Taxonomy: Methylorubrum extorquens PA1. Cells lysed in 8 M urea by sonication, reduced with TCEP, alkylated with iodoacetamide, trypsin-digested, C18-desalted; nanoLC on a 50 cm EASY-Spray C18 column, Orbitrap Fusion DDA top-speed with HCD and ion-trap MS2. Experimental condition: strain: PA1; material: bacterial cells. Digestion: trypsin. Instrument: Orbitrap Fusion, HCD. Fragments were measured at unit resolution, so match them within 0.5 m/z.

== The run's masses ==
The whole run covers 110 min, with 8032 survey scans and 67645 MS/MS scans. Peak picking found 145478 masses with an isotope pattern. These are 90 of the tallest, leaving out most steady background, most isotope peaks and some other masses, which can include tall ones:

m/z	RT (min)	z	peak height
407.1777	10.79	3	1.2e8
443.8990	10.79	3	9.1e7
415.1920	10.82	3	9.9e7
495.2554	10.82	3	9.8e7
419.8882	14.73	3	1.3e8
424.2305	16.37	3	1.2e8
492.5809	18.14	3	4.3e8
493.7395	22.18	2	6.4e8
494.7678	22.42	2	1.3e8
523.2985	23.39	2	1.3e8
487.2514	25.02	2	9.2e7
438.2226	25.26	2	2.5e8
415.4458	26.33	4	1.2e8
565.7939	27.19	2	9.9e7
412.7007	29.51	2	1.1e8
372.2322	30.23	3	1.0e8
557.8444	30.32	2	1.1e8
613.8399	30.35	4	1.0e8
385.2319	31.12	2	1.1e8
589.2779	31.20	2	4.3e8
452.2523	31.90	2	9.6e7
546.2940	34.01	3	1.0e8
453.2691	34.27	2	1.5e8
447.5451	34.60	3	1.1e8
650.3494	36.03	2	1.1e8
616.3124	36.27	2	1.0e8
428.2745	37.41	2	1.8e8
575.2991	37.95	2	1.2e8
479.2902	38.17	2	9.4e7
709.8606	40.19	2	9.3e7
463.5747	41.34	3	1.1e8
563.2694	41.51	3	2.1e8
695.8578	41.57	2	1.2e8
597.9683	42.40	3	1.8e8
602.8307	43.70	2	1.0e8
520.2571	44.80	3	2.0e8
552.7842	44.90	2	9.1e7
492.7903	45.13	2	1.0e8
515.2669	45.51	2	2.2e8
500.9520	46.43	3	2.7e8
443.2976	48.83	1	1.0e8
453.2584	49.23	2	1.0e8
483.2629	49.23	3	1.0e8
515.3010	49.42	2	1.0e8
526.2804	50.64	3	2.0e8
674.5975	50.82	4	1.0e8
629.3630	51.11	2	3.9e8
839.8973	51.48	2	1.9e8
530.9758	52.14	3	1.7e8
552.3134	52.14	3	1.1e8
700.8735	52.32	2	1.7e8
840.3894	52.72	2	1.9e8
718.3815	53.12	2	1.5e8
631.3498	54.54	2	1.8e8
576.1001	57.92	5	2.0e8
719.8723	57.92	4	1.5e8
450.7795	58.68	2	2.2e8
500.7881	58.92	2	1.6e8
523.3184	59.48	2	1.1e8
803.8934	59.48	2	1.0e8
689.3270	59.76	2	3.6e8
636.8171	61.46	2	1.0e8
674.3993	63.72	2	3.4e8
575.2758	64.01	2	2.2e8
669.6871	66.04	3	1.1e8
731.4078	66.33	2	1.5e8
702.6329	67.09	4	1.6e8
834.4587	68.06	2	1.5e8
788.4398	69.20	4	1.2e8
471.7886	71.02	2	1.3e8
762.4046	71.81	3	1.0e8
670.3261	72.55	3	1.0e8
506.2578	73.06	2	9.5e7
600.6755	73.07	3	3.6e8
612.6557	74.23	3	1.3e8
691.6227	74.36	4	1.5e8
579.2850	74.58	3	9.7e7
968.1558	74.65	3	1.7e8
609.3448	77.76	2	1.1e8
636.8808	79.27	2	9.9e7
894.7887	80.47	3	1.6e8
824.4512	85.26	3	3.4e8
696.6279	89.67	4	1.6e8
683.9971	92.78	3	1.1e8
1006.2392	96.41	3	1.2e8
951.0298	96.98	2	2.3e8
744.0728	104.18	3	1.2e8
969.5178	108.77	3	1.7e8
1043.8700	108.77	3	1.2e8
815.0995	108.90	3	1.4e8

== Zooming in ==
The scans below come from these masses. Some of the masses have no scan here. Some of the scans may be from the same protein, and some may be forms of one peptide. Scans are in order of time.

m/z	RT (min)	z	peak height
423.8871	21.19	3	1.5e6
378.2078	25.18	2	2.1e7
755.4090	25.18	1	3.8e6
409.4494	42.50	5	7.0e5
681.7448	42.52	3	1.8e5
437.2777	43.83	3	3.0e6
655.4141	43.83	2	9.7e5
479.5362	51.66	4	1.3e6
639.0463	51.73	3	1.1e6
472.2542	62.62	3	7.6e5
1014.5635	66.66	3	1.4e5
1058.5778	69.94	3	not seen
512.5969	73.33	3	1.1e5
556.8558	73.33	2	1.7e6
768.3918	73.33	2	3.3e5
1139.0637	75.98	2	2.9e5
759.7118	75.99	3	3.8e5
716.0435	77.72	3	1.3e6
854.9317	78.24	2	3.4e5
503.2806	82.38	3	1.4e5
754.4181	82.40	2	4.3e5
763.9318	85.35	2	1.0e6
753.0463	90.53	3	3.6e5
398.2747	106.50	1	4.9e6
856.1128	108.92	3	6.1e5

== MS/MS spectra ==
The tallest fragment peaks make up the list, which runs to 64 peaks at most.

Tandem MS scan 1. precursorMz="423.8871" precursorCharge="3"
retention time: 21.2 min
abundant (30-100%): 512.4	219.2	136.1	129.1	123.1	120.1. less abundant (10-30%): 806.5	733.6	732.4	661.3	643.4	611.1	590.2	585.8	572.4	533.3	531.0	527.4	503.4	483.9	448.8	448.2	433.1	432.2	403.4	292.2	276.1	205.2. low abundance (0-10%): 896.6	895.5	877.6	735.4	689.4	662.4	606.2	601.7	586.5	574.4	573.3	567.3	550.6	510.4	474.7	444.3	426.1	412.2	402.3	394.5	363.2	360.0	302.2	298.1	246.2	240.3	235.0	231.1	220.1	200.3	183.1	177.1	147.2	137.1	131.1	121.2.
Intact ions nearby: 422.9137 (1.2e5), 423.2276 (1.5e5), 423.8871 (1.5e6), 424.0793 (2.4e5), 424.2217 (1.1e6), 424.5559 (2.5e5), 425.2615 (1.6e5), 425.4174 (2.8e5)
Best candidate: VFGAYAKKDEAA
ID confidence: almost certain, 99%
Also possible: none
Assignments: 120.1 [imm. F]; 136.1 [imm. Y]; 219.2 [a2]; 276.1 [a3]; 394.5 [b11^3]; 433.1 [b8^2]; 448.2 [y8^2]; 483.9 [y9^2]; 503.4 [y10-H2O^2]; 512.4 [y10^2]; 533.3 [y5]; 585.8 [y11^2]; 661.3 [y6]; 662.4 [y6 isotope]; 732.4 [y7]; 895.5 [y8]

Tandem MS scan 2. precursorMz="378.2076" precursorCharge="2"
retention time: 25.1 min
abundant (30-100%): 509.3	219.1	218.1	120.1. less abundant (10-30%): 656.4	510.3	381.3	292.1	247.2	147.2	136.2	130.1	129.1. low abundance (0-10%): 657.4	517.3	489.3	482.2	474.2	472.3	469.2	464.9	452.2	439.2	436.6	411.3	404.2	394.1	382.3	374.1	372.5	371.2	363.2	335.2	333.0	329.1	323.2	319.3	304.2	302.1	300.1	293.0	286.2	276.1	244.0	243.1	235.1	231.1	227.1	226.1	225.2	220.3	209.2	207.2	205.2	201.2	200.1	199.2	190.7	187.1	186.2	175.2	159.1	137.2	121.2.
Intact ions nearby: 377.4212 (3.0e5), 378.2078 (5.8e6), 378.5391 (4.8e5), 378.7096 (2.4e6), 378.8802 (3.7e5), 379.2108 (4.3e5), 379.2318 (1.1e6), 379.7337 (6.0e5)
Relative to scan 1, this peptide measures about 514.24 Da lighter. Moved by the same mass: that scan's y6 to 147.2 (y1 here), y7 to 218.1 (y2 here), y8 to 381.3 (y3 here).
Best candidate: VFGAYAK
ID confidence: almost certain, 99%
Also possible: none
Assignments: 120.1 [imm. F]; 129.1 [y1-H2O]; 136.2 [imm. Y]; 147.2 [y1]; 200.1 [y2-H2O]; 218.1 [y2]; 247.2 [b2]; 276.1 [a3]; 286.2 [b3-H2O]; 304.2 [b3]; 381.3 [y3]; 382.3 [y3 isotope]; 509.3 [y5]; 510.3 [y5 isotope]; 656.4 [y6]; 657.4 [y6 isotope]

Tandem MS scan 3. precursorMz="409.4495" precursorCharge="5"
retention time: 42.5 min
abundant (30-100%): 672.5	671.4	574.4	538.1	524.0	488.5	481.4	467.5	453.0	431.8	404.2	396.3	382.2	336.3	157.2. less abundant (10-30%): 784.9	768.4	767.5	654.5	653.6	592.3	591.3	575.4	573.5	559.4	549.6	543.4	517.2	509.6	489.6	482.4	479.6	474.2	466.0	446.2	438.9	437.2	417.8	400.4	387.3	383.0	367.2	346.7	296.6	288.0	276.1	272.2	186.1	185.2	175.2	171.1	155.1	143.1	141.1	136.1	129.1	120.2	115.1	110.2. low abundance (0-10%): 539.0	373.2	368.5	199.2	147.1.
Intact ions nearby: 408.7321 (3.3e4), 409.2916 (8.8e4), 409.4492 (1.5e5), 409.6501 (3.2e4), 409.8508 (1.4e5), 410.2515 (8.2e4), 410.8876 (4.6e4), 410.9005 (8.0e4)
Best candidate: GGALVTRPLSHAVLPGITRK
ID confidence: almost certain, 99%
Also possible: none
Assignments: 110.2 [imm. H]; 115.1 [b2]; 129.1 [y1-H2O]; 147.1 [y1]; 336.3 [y6^2]; 404.2 [y3]; 481.4 [b6-H2O]; 482.4 [b6-H2O isotope]; 517.2 [y4]; 574.4 [y5]; 575.4 [y5 isotope]; 671.4 [y6]; 672.5 [y6 isotope]

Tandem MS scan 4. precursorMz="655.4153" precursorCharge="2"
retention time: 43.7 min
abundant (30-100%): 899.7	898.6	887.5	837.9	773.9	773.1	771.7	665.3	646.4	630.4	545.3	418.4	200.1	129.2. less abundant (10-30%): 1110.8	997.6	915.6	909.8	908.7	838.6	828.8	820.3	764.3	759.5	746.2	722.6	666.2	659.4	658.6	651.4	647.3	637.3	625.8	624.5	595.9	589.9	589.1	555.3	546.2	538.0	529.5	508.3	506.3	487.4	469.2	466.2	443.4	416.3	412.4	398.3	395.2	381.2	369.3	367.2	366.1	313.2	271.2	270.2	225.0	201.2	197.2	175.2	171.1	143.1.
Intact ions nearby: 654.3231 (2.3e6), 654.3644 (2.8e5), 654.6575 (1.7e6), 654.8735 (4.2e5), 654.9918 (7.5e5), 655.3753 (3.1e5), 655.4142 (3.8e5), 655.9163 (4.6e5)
Best candidate: AKLVGLIQAPATK
ID confidence: almost certain, 99%
Also possible: none
Assignments: 129.2 [y1-H2O]; 200.1 [b2]; 313.2 [b3]; 395.2 [b4-NH3]; 412.4 [b4]; 416.3 [y4]; 469.2 [b5 or y5-H2O]; 646.4 [prec-H2O^2]; 898.6 [y9]; 899.7 [y9 isotope]; 997.6 [y10]; 1110.8 [y11]

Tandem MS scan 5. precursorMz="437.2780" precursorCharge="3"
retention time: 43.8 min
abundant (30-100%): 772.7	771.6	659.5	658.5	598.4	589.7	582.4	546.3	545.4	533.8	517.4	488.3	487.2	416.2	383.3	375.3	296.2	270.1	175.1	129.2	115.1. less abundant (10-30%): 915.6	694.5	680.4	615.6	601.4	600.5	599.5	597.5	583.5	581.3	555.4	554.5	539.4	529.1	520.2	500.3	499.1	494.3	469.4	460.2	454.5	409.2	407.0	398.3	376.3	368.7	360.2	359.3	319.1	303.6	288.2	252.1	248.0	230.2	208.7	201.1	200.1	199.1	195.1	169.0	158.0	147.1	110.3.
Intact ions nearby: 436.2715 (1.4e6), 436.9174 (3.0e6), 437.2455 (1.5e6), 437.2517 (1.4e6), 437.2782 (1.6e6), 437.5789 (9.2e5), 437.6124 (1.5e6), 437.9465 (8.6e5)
Best candidate: AKLVGLIQAPATK
ID confidence: almost certain, 99%
Also possible: none
Assignments: 129.2 [y1-H2O]; 147.1 [y1]; 200.1 [b2]; 208.7 [y4^2]; 230.2 [y2-H2O]; 248.0 [y2]; 319.1 [y3]; 398.3 [y4-H2O]; 416.2 [y4]; 469.4 [b5]; 487.2 [y5]; 582.4 [b6 or b12^2]; 615.6 [y6]

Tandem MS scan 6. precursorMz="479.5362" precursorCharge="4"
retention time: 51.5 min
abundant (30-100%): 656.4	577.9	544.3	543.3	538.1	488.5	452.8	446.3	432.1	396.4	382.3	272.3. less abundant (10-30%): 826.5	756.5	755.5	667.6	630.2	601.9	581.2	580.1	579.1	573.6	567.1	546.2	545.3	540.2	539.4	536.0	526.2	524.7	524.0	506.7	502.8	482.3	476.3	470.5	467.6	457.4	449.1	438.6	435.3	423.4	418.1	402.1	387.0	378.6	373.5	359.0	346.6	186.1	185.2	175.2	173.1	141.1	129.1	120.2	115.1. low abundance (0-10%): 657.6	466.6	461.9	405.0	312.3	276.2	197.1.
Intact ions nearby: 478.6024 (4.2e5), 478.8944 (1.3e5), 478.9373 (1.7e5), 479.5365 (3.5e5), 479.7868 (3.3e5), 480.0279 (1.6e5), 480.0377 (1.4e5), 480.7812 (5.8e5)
Relative to scan 3, the neutral mass is about 128.10 Da lighter. Shared peaks include that scan's b2. Shifted by that mass, divided by the ion's charge: scan 3's y3 to 276.2 (y2 here), y5 to 446.3 (y4 here), y6 to 543.3 (y5 here), y6^2 to 272.3 (y5^2 here).
Best candidate: GGALVTRPLSHAVLPGITR
ID confidence: almost certain, 99%
Also possible: none
Assignments: 115.1 [b2]; 175.2 [y1]; 272.3 [y5^2]; 276.2 [y2]; 446.3 [y4]; 482.3 [y9^2]; 543.3 [y5]; 544.3 [y5 isotope]; 656.4 [y6]; 657.6 [y6 isotope]; 755.5 [y7]; 826.5 [y8]

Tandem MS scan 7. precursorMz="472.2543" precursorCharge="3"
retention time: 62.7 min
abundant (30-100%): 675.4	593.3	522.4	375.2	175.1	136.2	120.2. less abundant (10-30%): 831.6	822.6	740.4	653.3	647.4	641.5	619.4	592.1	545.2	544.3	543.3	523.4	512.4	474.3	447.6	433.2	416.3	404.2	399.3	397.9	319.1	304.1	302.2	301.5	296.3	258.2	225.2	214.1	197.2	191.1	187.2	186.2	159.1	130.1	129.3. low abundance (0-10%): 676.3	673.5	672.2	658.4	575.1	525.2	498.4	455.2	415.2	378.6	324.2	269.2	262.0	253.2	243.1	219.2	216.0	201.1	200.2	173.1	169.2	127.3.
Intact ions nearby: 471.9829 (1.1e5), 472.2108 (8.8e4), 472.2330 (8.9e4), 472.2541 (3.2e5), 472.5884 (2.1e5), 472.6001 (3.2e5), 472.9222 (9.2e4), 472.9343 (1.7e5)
Best candidate: LRELYFAFAER
ID confidence: almost certain, 99%
Also possible: none
Assignments: 120.2 [imm. F]; 136.2 [imm. Y]; 175.1 [y1]; 200.2 [b3^2]; 253.2 [b2-NH3]; 304.1 [y2]; 375.2 [y3]; 399.3 [b3]; 447.6 [b7^2]; 522.4 [y4]; 523.4 [y4 isotope]; 593.3 [y5]; 675.4 [b5]; 676.3 [b5 isotope]; 740.4 [y6]

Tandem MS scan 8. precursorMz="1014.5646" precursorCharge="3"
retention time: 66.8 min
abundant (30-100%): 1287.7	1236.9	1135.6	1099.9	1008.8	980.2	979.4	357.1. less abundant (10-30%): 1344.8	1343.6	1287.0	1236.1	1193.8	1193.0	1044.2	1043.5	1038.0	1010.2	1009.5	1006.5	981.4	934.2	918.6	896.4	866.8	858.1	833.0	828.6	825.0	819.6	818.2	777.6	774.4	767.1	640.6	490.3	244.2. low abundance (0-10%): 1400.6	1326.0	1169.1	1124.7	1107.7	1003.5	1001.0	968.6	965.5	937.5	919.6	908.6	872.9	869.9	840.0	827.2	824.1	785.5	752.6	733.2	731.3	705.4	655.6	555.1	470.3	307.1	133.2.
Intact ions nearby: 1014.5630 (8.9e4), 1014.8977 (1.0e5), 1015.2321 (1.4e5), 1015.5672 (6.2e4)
Best candidate: NELLTSDALKPQVSGGPARPPLVLASASPR
ID confidence: highly likely, 90%
Also possible: none
Assignments: 244.2 [b2]; 357.1 [b3]; 470.3 [b4]; 705.4 [b13^2]; 777.6 [b15^2]; 866.8 [y18^2]; 979.4 [y20^2]; 1008.8 [prec-H2O^3]; 1043.5 [y21^2]; 1099.9 [y22^2]; 1107.7 [y11]; 1135.6 [y23^2]; 1193.0 [y24^2]; 1236.1 [y25^2]; 1287.0 [y26^2]; 1343.6 [y27^2]

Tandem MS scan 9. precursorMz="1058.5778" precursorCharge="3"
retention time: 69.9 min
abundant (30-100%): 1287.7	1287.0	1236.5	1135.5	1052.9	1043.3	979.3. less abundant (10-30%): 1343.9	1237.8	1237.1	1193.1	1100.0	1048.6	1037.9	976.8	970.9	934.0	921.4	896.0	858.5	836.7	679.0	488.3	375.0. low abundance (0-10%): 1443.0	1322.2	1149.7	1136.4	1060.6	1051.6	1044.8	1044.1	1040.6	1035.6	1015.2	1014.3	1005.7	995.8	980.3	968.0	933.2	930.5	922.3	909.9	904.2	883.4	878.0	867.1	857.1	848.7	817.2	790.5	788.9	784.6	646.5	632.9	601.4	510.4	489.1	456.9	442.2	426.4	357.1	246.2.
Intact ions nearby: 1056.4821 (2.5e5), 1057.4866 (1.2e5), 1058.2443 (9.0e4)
Best candidate: MNELLTSDALKPQVSGGPARPPLVLASASPR as its M+1 isotope
ID confidence: more likely than not, 65%
Also possible: MNELLTSDALKPQ(+0.98)VSGGPARPPLVLASASPR [less likely, 25%]
Assignments under the best match: 246.2 [b2]; 357.1 [b3-H2O]; 375.0 [b3]; 488.3 [b4]; 489.1 [b4 isotope]; 601.4 [b5]; 817.2 [y17^2]; 896.0 [y27^3]; 904.2 [b8]; 930.5 [y19^2]; 976.8 [y29^3]; 979.3 [y20^2]; 1043.3 [y21^2]; 1060.6 [a10]; 1100.0 [y22^2]; 1135.5 [y23^2]; 1193.1 [y24^2]; 1236.5 [y25^2]; 1237.1 [b24^2]; 1287.0 [y26^2]

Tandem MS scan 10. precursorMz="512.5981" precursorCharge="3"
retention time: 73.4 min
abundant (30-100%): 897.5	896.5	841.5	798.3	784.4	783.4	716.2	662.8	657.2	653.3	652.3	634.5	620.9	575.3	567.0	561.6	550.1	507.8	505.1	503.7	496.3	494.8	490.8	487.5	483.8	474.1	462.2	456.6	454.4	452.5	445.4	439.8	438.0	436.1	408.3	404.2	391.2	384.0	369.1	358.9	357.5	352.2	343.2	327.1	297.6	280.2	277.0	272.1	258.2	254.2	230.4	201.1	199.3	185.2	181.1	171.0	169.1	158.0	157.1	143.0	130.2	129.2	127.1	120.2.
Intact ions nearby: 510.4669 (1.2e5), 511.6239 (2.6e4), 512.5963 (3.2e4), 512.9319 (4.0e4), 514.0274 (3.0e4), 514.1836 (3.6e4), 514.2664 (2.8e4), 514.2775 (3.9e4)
Best candidate: GDVAPTVLMFTQEK
ID confidence: almost certain, 99%
Also possible: none
Assignments: 120.2 [imm. F]; 272.1 [b3]; 343.2 [b4]; 404.2 [y3]; 567.0 [b11^2]; 652.3 [y5]; 783.4 [y6]; 896.5 [y7]

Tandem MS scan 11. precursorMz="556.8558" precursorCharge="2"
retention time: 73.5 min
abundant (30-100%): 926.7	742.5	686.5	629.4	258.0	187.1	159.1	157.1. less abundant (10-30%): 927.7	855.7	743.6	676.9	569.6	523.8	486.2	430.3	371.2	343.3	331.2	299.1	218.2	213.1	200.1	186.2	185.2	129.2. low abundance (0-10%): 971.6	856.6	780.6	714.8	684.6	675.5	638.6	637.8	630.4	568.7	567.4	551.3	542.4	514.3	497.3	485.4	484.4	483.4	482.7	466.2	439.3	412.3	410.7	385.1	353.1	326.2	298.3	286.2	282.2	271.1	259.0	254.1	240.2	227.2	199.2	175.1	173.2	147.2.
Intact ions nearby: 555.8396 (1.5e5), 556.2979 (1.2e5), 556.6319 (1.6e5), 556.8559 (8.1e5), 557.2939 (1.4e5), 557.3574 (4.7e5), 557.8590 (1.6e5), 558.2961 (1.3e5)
Best candidate: SVALLAQVLAK
ID confidence: almost certain, 99%
Also possible: none
Assignments: 129.2 [y1-H2O]; 147.2 [y1]; 159.1 [a2]; 187.1 [b2]; 200.1 [y2-H2O]; 218.2 [y2]; 240.2 [b3-H2O]; 258.0 [b3]; 331.2 [y3]; 343.3 [a4]; 353.1 [b4-H2O]; 371.2 [b4]; 412.3 [y4-H2O]; 430.3 [y4]; 466.2 [b5-H2O]; 629.4 [y6]; 630.4 [y6 isotope]; 742.5 [y7]; 743.6 [y7 isotope]; 855.7 [y8]; 856.6 [y8 isotope]; 926.7 [y9]; 927.7 [y9 isotope]

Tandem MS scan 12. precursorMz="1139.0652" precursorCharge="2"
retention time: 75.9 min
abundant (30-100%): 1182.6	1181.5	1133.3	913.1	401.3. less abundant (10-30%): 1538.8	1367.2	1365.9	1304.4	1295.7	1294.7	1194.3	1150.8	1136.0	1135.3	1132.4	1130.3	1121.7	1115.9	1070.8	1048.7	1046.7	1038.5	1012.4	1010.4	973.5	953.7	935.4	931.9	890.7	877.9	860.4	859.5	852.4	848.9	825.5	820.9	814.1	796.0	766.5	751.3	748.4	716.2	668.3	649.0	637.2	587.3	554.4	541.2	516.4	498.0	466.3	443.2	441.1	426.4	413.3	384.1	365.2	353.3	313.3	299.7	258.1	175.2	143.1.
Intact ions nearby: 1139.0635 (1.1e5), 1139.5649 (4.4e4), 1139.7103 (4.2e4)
Best candidate: LAQAGIGEATALGLC(+57.02)TYADPER
ID confidence: almost certain, 99%
Also possible: none
Assignments: 175.2 [y1]; 313.3 [b3]; 401.3 [y3]; 413.3 [a5]; 516.4 [y4]; 554.4 [b6]; 587.3 [y5]; 1130.3 [prec-H2O^2]; 1181.5 [y10]; 1182.6 [y10 isotope]; 1294.7 [y11]; 1295.7 [y11 isotope]

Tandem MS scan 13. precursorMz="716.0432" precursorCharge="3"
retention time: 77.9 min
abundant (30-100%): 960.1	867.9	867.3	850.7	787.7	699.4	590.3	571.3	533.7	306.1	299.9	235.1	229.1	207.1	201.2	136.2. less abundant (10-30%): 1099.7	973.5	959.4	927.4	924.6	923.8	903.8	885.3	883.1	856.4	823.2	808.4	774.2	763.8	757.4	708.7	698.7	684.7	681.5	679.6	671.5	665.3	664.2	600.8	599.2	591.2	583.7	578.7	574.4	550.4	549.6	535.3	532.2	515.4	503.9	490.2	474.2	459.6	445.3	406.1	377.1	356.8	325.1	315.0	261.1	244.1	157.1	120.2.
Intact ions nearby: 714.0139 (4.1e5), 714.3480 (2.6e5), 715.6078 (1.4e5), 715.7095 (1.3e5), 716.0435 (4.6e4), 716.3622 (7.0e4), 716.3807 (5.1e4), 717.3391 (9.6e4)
Best candidate: unidentified

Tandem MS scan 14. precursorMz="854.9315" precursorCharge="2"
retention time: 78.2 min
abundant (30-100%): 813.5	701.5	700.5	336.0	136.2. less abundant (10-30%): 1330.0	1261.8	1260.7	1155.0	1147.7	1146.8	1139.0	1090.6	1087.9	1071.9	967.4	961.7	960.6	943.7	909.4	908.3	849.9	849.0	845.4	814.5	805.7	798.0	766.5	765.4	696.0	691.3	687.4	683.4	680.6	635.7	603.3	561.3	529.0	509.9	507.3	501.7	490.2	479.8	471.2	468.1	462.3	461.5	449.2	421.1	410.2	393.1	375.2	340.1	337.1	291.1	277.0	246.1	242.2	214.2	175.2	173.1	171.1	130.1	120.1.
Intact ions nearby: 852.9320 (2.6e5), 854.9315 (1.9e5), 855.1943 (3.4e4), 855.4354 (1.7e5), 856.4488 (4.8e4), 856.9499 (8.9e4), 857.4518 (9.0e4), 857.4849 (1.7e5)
Best candidate: TAYLNGEFLPLDEAR
ID confidence: almost certain, 99%
Also possible: none
Assignments: 120.1 [imm. F]; 136.2 [imm. Y]; 173.1 [b2]; 175.2 [y1]; 246.1 [y2]; 336.0 [b3]; 375.2 [y3]; 449.2 [b4]; 490.2 [y4]; 603.3 [y5 or b6-NH3]; 683.4 [y6-NH3]; 687.4 [y12^2]; 700.5 [y6]; 701.5 [y6 isotope]; 813.5 [y7]; 814.5 [y7 isotope]; 960.6 [y8]; 961.7 [y8 isotope]; 1260.7 [y11]; 1261.8 [y11 isotope]

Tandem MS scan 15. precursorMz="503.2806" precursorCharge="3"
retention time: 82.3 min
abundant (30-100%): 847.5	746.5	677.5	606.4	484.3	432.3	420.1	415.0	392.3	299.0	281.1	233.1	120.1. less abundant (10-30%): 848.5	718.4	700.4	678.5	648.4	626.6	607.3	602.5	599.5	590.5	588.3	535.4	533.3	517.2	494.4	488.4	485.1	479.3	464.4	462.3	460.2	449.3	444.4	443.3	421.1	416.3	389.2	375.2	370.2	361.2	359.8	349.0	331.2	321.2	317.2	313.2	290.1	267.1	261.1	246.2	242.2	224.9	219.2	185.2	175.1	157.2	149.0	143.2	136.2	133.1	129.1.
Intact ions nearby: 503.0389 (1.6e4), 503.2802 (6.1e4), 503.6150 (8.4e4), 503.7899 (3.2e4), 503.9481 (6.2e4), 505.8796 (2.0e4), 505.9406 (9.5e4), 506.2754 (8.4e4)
Best candidate: AGGYAIQGLAAAFAVK
ID confidence: almost certain, 99%
Also possible: none
Assignments: 120.1 [imm. F]; 129.1 [b2]; 136.2 [imm. Y]; 246.2 [y2]; 317.2 [y3]; 321.2 [a4]; 359.8 [b8^2]; 392.3 [a5]; 416.3 [b9^2]; 420.1 [b5]; 421.1 [b5 isotope]; 464.4 [y4]; 488.4 [y10^2]; 533.3 [b6]; 535.4 [y5]; 606.4 [y6]; 607.3 [y6 isotope]; 677.5 [y7]; 678.5 [y7 isotope]; 700.4 [b8-H2O]; 718.4 [b8]; 847.5 [y9]; 848.5 [y9 isotope]

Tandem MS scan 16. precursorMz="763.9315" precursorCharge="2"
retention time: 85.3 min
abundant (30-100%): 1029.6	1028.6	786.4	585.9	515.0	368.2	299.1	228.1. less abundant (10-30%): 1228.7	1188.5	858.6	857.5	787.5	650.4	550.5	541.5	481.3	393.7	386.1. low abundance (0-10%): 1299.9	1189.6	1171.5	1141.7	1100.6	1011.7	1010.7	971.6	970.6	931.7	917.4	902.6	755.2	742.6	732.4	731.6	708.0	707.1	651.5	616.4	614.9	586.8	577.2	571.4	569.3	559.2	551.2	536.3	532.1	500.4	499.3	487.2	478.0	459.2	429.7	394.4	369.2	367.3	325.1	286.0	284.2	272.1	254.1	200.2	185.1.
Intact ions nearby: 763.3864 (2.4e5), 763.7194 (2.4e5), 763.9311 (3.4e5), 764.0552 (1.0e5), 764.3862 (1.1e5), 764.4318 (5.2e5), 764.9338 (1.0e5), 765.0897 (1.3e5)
Best candidate: (+43.01)-ALASLPSLDELRAK
ID confidence: more likely than not, 80%
Also possible: none
Assignments: 228.1 [b2]; 299.1 [b3]; 368.2 [b4-H2O]; 386.1 [b4]; 481.3 [b5-H2O]; 499.3 [b5]; 515.0 [y9^2]; 571.4 [y10^2]; 614.9 [y11^2]; 616.4 [y5]; 650.4 [y12^2]; 707.1 [y13^2]; 931.7 [y8]; 1010.7 [y9-H2O]; 1028.6 [y9]; 1029.6 [y9 isotope]; 1141.7 [y10]; 1228.7 [y11]; 1299.9 [y12]

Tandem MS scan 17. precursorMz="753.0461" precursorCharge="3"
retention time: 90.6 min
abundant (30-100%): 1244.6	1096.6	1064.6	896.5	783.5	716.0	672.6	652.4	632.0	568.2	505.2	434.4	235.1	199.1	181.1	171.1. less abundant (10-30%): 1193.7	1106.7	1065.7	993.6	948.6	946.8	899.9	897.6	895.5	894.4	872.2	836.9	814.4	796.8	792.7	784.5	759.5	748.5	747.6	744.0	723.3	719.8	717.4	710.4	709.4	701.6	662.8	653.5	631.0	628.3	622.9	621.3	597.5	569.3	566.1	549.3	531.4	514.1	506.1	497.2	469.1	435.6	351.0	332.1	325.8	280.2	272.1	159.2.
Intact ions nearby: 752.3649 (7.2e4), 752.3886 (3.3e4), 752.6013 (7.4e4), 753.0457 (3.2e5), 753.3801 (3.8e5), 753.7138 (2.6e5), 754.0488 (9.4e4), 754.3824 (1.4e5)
Compared with scan 10, this peptide measures about 721.34 Da heavier. The peaks in common include that scan's y5, y6 and y7. Moved by the same mass: that scan's b3 to 993.6 (b9 here), b4 to 1064.6 (b10 here).
Best candidate: DFSFPKGDVAPTVLMFTQEK
ID confidence: almost certain, 99%
Also possible: none
Assignments: 235.1 [a2]; 332.1 [b3-H2O]; 497.2 [b4]; 505.2 [y4]; 506.1 [y4 isotope]; 597.5 [y10^2]; 622.9 [b12-H2O^2]; 632.0 [b12^2]; 652.4 [y5]; 653.5 [y5 isotope]; 672.6 [b13-H2O^2]; 759.5 [y14-H2O^2]; 783.5 [y6]; 784.5 [y6 isotope]; 872.2 [y16-H2O^2]; 894.4 [b8]; 895.5 [b8 isotope]; 896.5 [y7]; 897.6 [y7 isotope]; 993.6 [b9]; 1064.6 [b10]; 1065.7 [b10 isotope]; 1096.6 [y9]; 1193.7 [y10]; 1244.6 [b12-H2O]

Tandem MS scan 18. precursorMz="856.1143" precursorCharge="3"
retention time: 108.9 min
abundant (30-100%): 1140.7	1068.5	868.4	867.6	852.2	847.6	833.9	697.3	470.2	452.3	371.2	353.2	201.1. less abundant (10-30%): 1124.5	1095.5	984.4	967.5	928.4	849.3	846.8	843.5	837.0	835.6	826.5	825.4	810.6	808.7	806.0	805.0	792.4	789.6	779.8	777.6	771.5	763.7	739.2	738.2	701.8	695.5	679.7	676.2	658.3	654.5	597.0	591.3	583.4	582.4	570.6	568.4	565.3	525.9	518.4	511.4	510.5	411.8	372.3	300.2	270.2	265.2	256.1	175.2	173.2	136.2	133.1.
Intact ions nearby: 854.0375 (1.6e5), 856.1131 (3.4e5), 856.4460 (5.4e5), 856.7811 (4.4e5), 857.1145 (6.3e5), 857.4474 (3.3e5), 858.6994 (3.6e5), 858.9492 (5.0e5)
Best candidate: SIVAVLGPTIAQASYEVGLDFMER
ID confidence: almost certain, 99%
Also possible: none
Assignments: 136.2 [imm. Y]; 173.2 [a2]; 175.2 [y1]; 201.1 [b2]; 300.2 [b3]; 353.2 [b4-H2O]; 371.2 [b4]; 372.3 [b4 isotope]; 452.3 [b5-H2O]; 470.2 [b5]; 565.3 [b6-H2O or y4-NH3]; 582.4 [y4]; 583.4 [b6]; 697.3 [y5]; 808.7 [y14^2]; 867.6 [y7]; 868.4 [y7 isotope]; 1095.5 [y9]

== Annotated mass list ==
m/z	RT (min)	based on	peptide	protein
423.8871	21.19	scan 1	VFGAYAKKDEAA	rplJ
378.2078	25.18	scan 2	VFGAYAK	rplJ
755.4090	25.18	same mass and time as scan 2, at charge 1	VFGAYAK	rplJ
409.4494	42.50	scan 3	GGALVTRPLSHAVLPGITRK	Probable branched-chain-amino-acid aminotransferase (A0A1S1P1T1)
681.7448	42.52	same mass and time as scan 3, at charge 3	GGALVTRPLSHAVLPGITRK	Probable branched-chain-amino-acid aminotransferase (A0A1S1P1T1)
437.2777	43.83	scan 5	AKLVGLIQAPATK	rplJ
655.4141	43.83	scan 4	AKLVGLIQAPATK	rplJ
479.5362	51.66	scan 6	GGALVTRPLSHAVLPGITR	Probable branched-chain-amino-acid aminotransferase (A0A1S1P1T1)
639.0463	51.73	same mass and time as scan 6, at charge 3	GGALVTRPLSHAVLPGITR	Probable branched-chain-amino-acid aminotransferase (A0A1S1P1T1)
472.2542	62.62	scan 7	LRELYFAFAER	Probable branched-chain-amino-acid aminotransferase (A0A1S1P1T1)
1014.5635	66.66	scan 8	NELLTSDALKPQVSGGPARPPLVLASASPR	dTTP/UTP pyrophosphatase (A0A1S1P5B2)
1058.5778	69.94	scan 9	MNELLTSDALKPQVSGGPARPPLVLASASPR as its M+1 isotope (uncertain)	dTTP/UTP pyrophosphatase (A0A1S1P5B2)
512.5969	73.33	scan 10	GDVAPTVLMFTQEK	Probable branched-chain-amino-acid aminotransferase (A0A1S1P1T1)
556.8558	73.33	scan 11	SVALLAQVLAK	Probable branched-chain-amino-acid aminotransferase (A0A1S1P1T1)
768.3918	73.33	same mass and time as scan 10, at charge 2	GDVAPTVLMFTQEK	Probable branched-chain-amino-acid aminotransferase (A0A1S1P1T1)
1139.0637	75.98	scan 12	LAQAGIGEATALGLC(+57.02)TYADPER	Purine nucleoside phosphorylase (A0A1S1NL50)
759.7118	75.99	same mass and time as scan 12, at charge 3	LAQAGIGEATALGLC(+57.02)TYADPER	Purine nucleoside phosphorylase (A0A1S1NL50)
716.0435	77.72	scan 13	unassigned	-
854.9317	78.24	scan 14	TAYLNGEFLPLDEAR	Probable branched-chain-amino-acid aminotransferase (A0A1S1P1T1)
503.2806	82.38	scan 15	AGGYAIQGLAAAFAVK	dTTP/UTP pyrophosphatase (A0A1S1P5B2)
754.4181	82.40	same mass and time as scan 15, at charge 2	AGGYAIQGLAAAFAVK	dTTP/UTP pyrophosphatase (A0A1S1P5B2)
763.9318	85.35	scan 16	(+43.01)-ALASLPSLDELRAK (uncertain)	rplJ, if the peptide is right
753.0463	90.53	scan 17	DFSFPKGDVAPTVLMFTQEK	Probable branched-chain-amino-acid aminotransferase (A0A1S1P1T1)
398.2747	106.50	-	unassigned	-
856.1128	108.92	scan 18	SIVAVLGPTIAQASYEVGLDFMER	Purine nucleoside phosphorylase (A0A1S1NL50)

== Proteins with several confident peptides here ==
- Scans 1, 2, 4 and 5: 3 peptides of Large ribosomal subunit protein uL10 (rplJ, A9W8N6, Methylorubrum extorquens). These scans cover residues 134-146 and 161-172 of its 172 residues. Scan 16 may belong here too.
- Scans 3, 6, 7, 10, 11, 14 and 17: 7 peptides of Probable branched-chain-amino-acid aminotransferase (BK022_22125, A0A1S1P1T1, Methylorubrum extorquens). These scans cover residues 4-18, 101-120, 149-159, 192-211 and 272-282 of its 285 residues.
- Scans 8, 9 and 15: 3 peptides of dTTP/UTP pyrophosphatase (BK022_13555, A0A1S1P5B2, Methylorubrum extorquens). These scans cover residues 1-31 and 173-188 of its 223 residues.
- Scans 12 and 18: 2 peptides of Purine nucleoside phosphorylase (BK022_26930, A0A1S1NL50, Methylorubrum extorquens). These scans cover residues 153-176 and 208-229 of its 255 residues.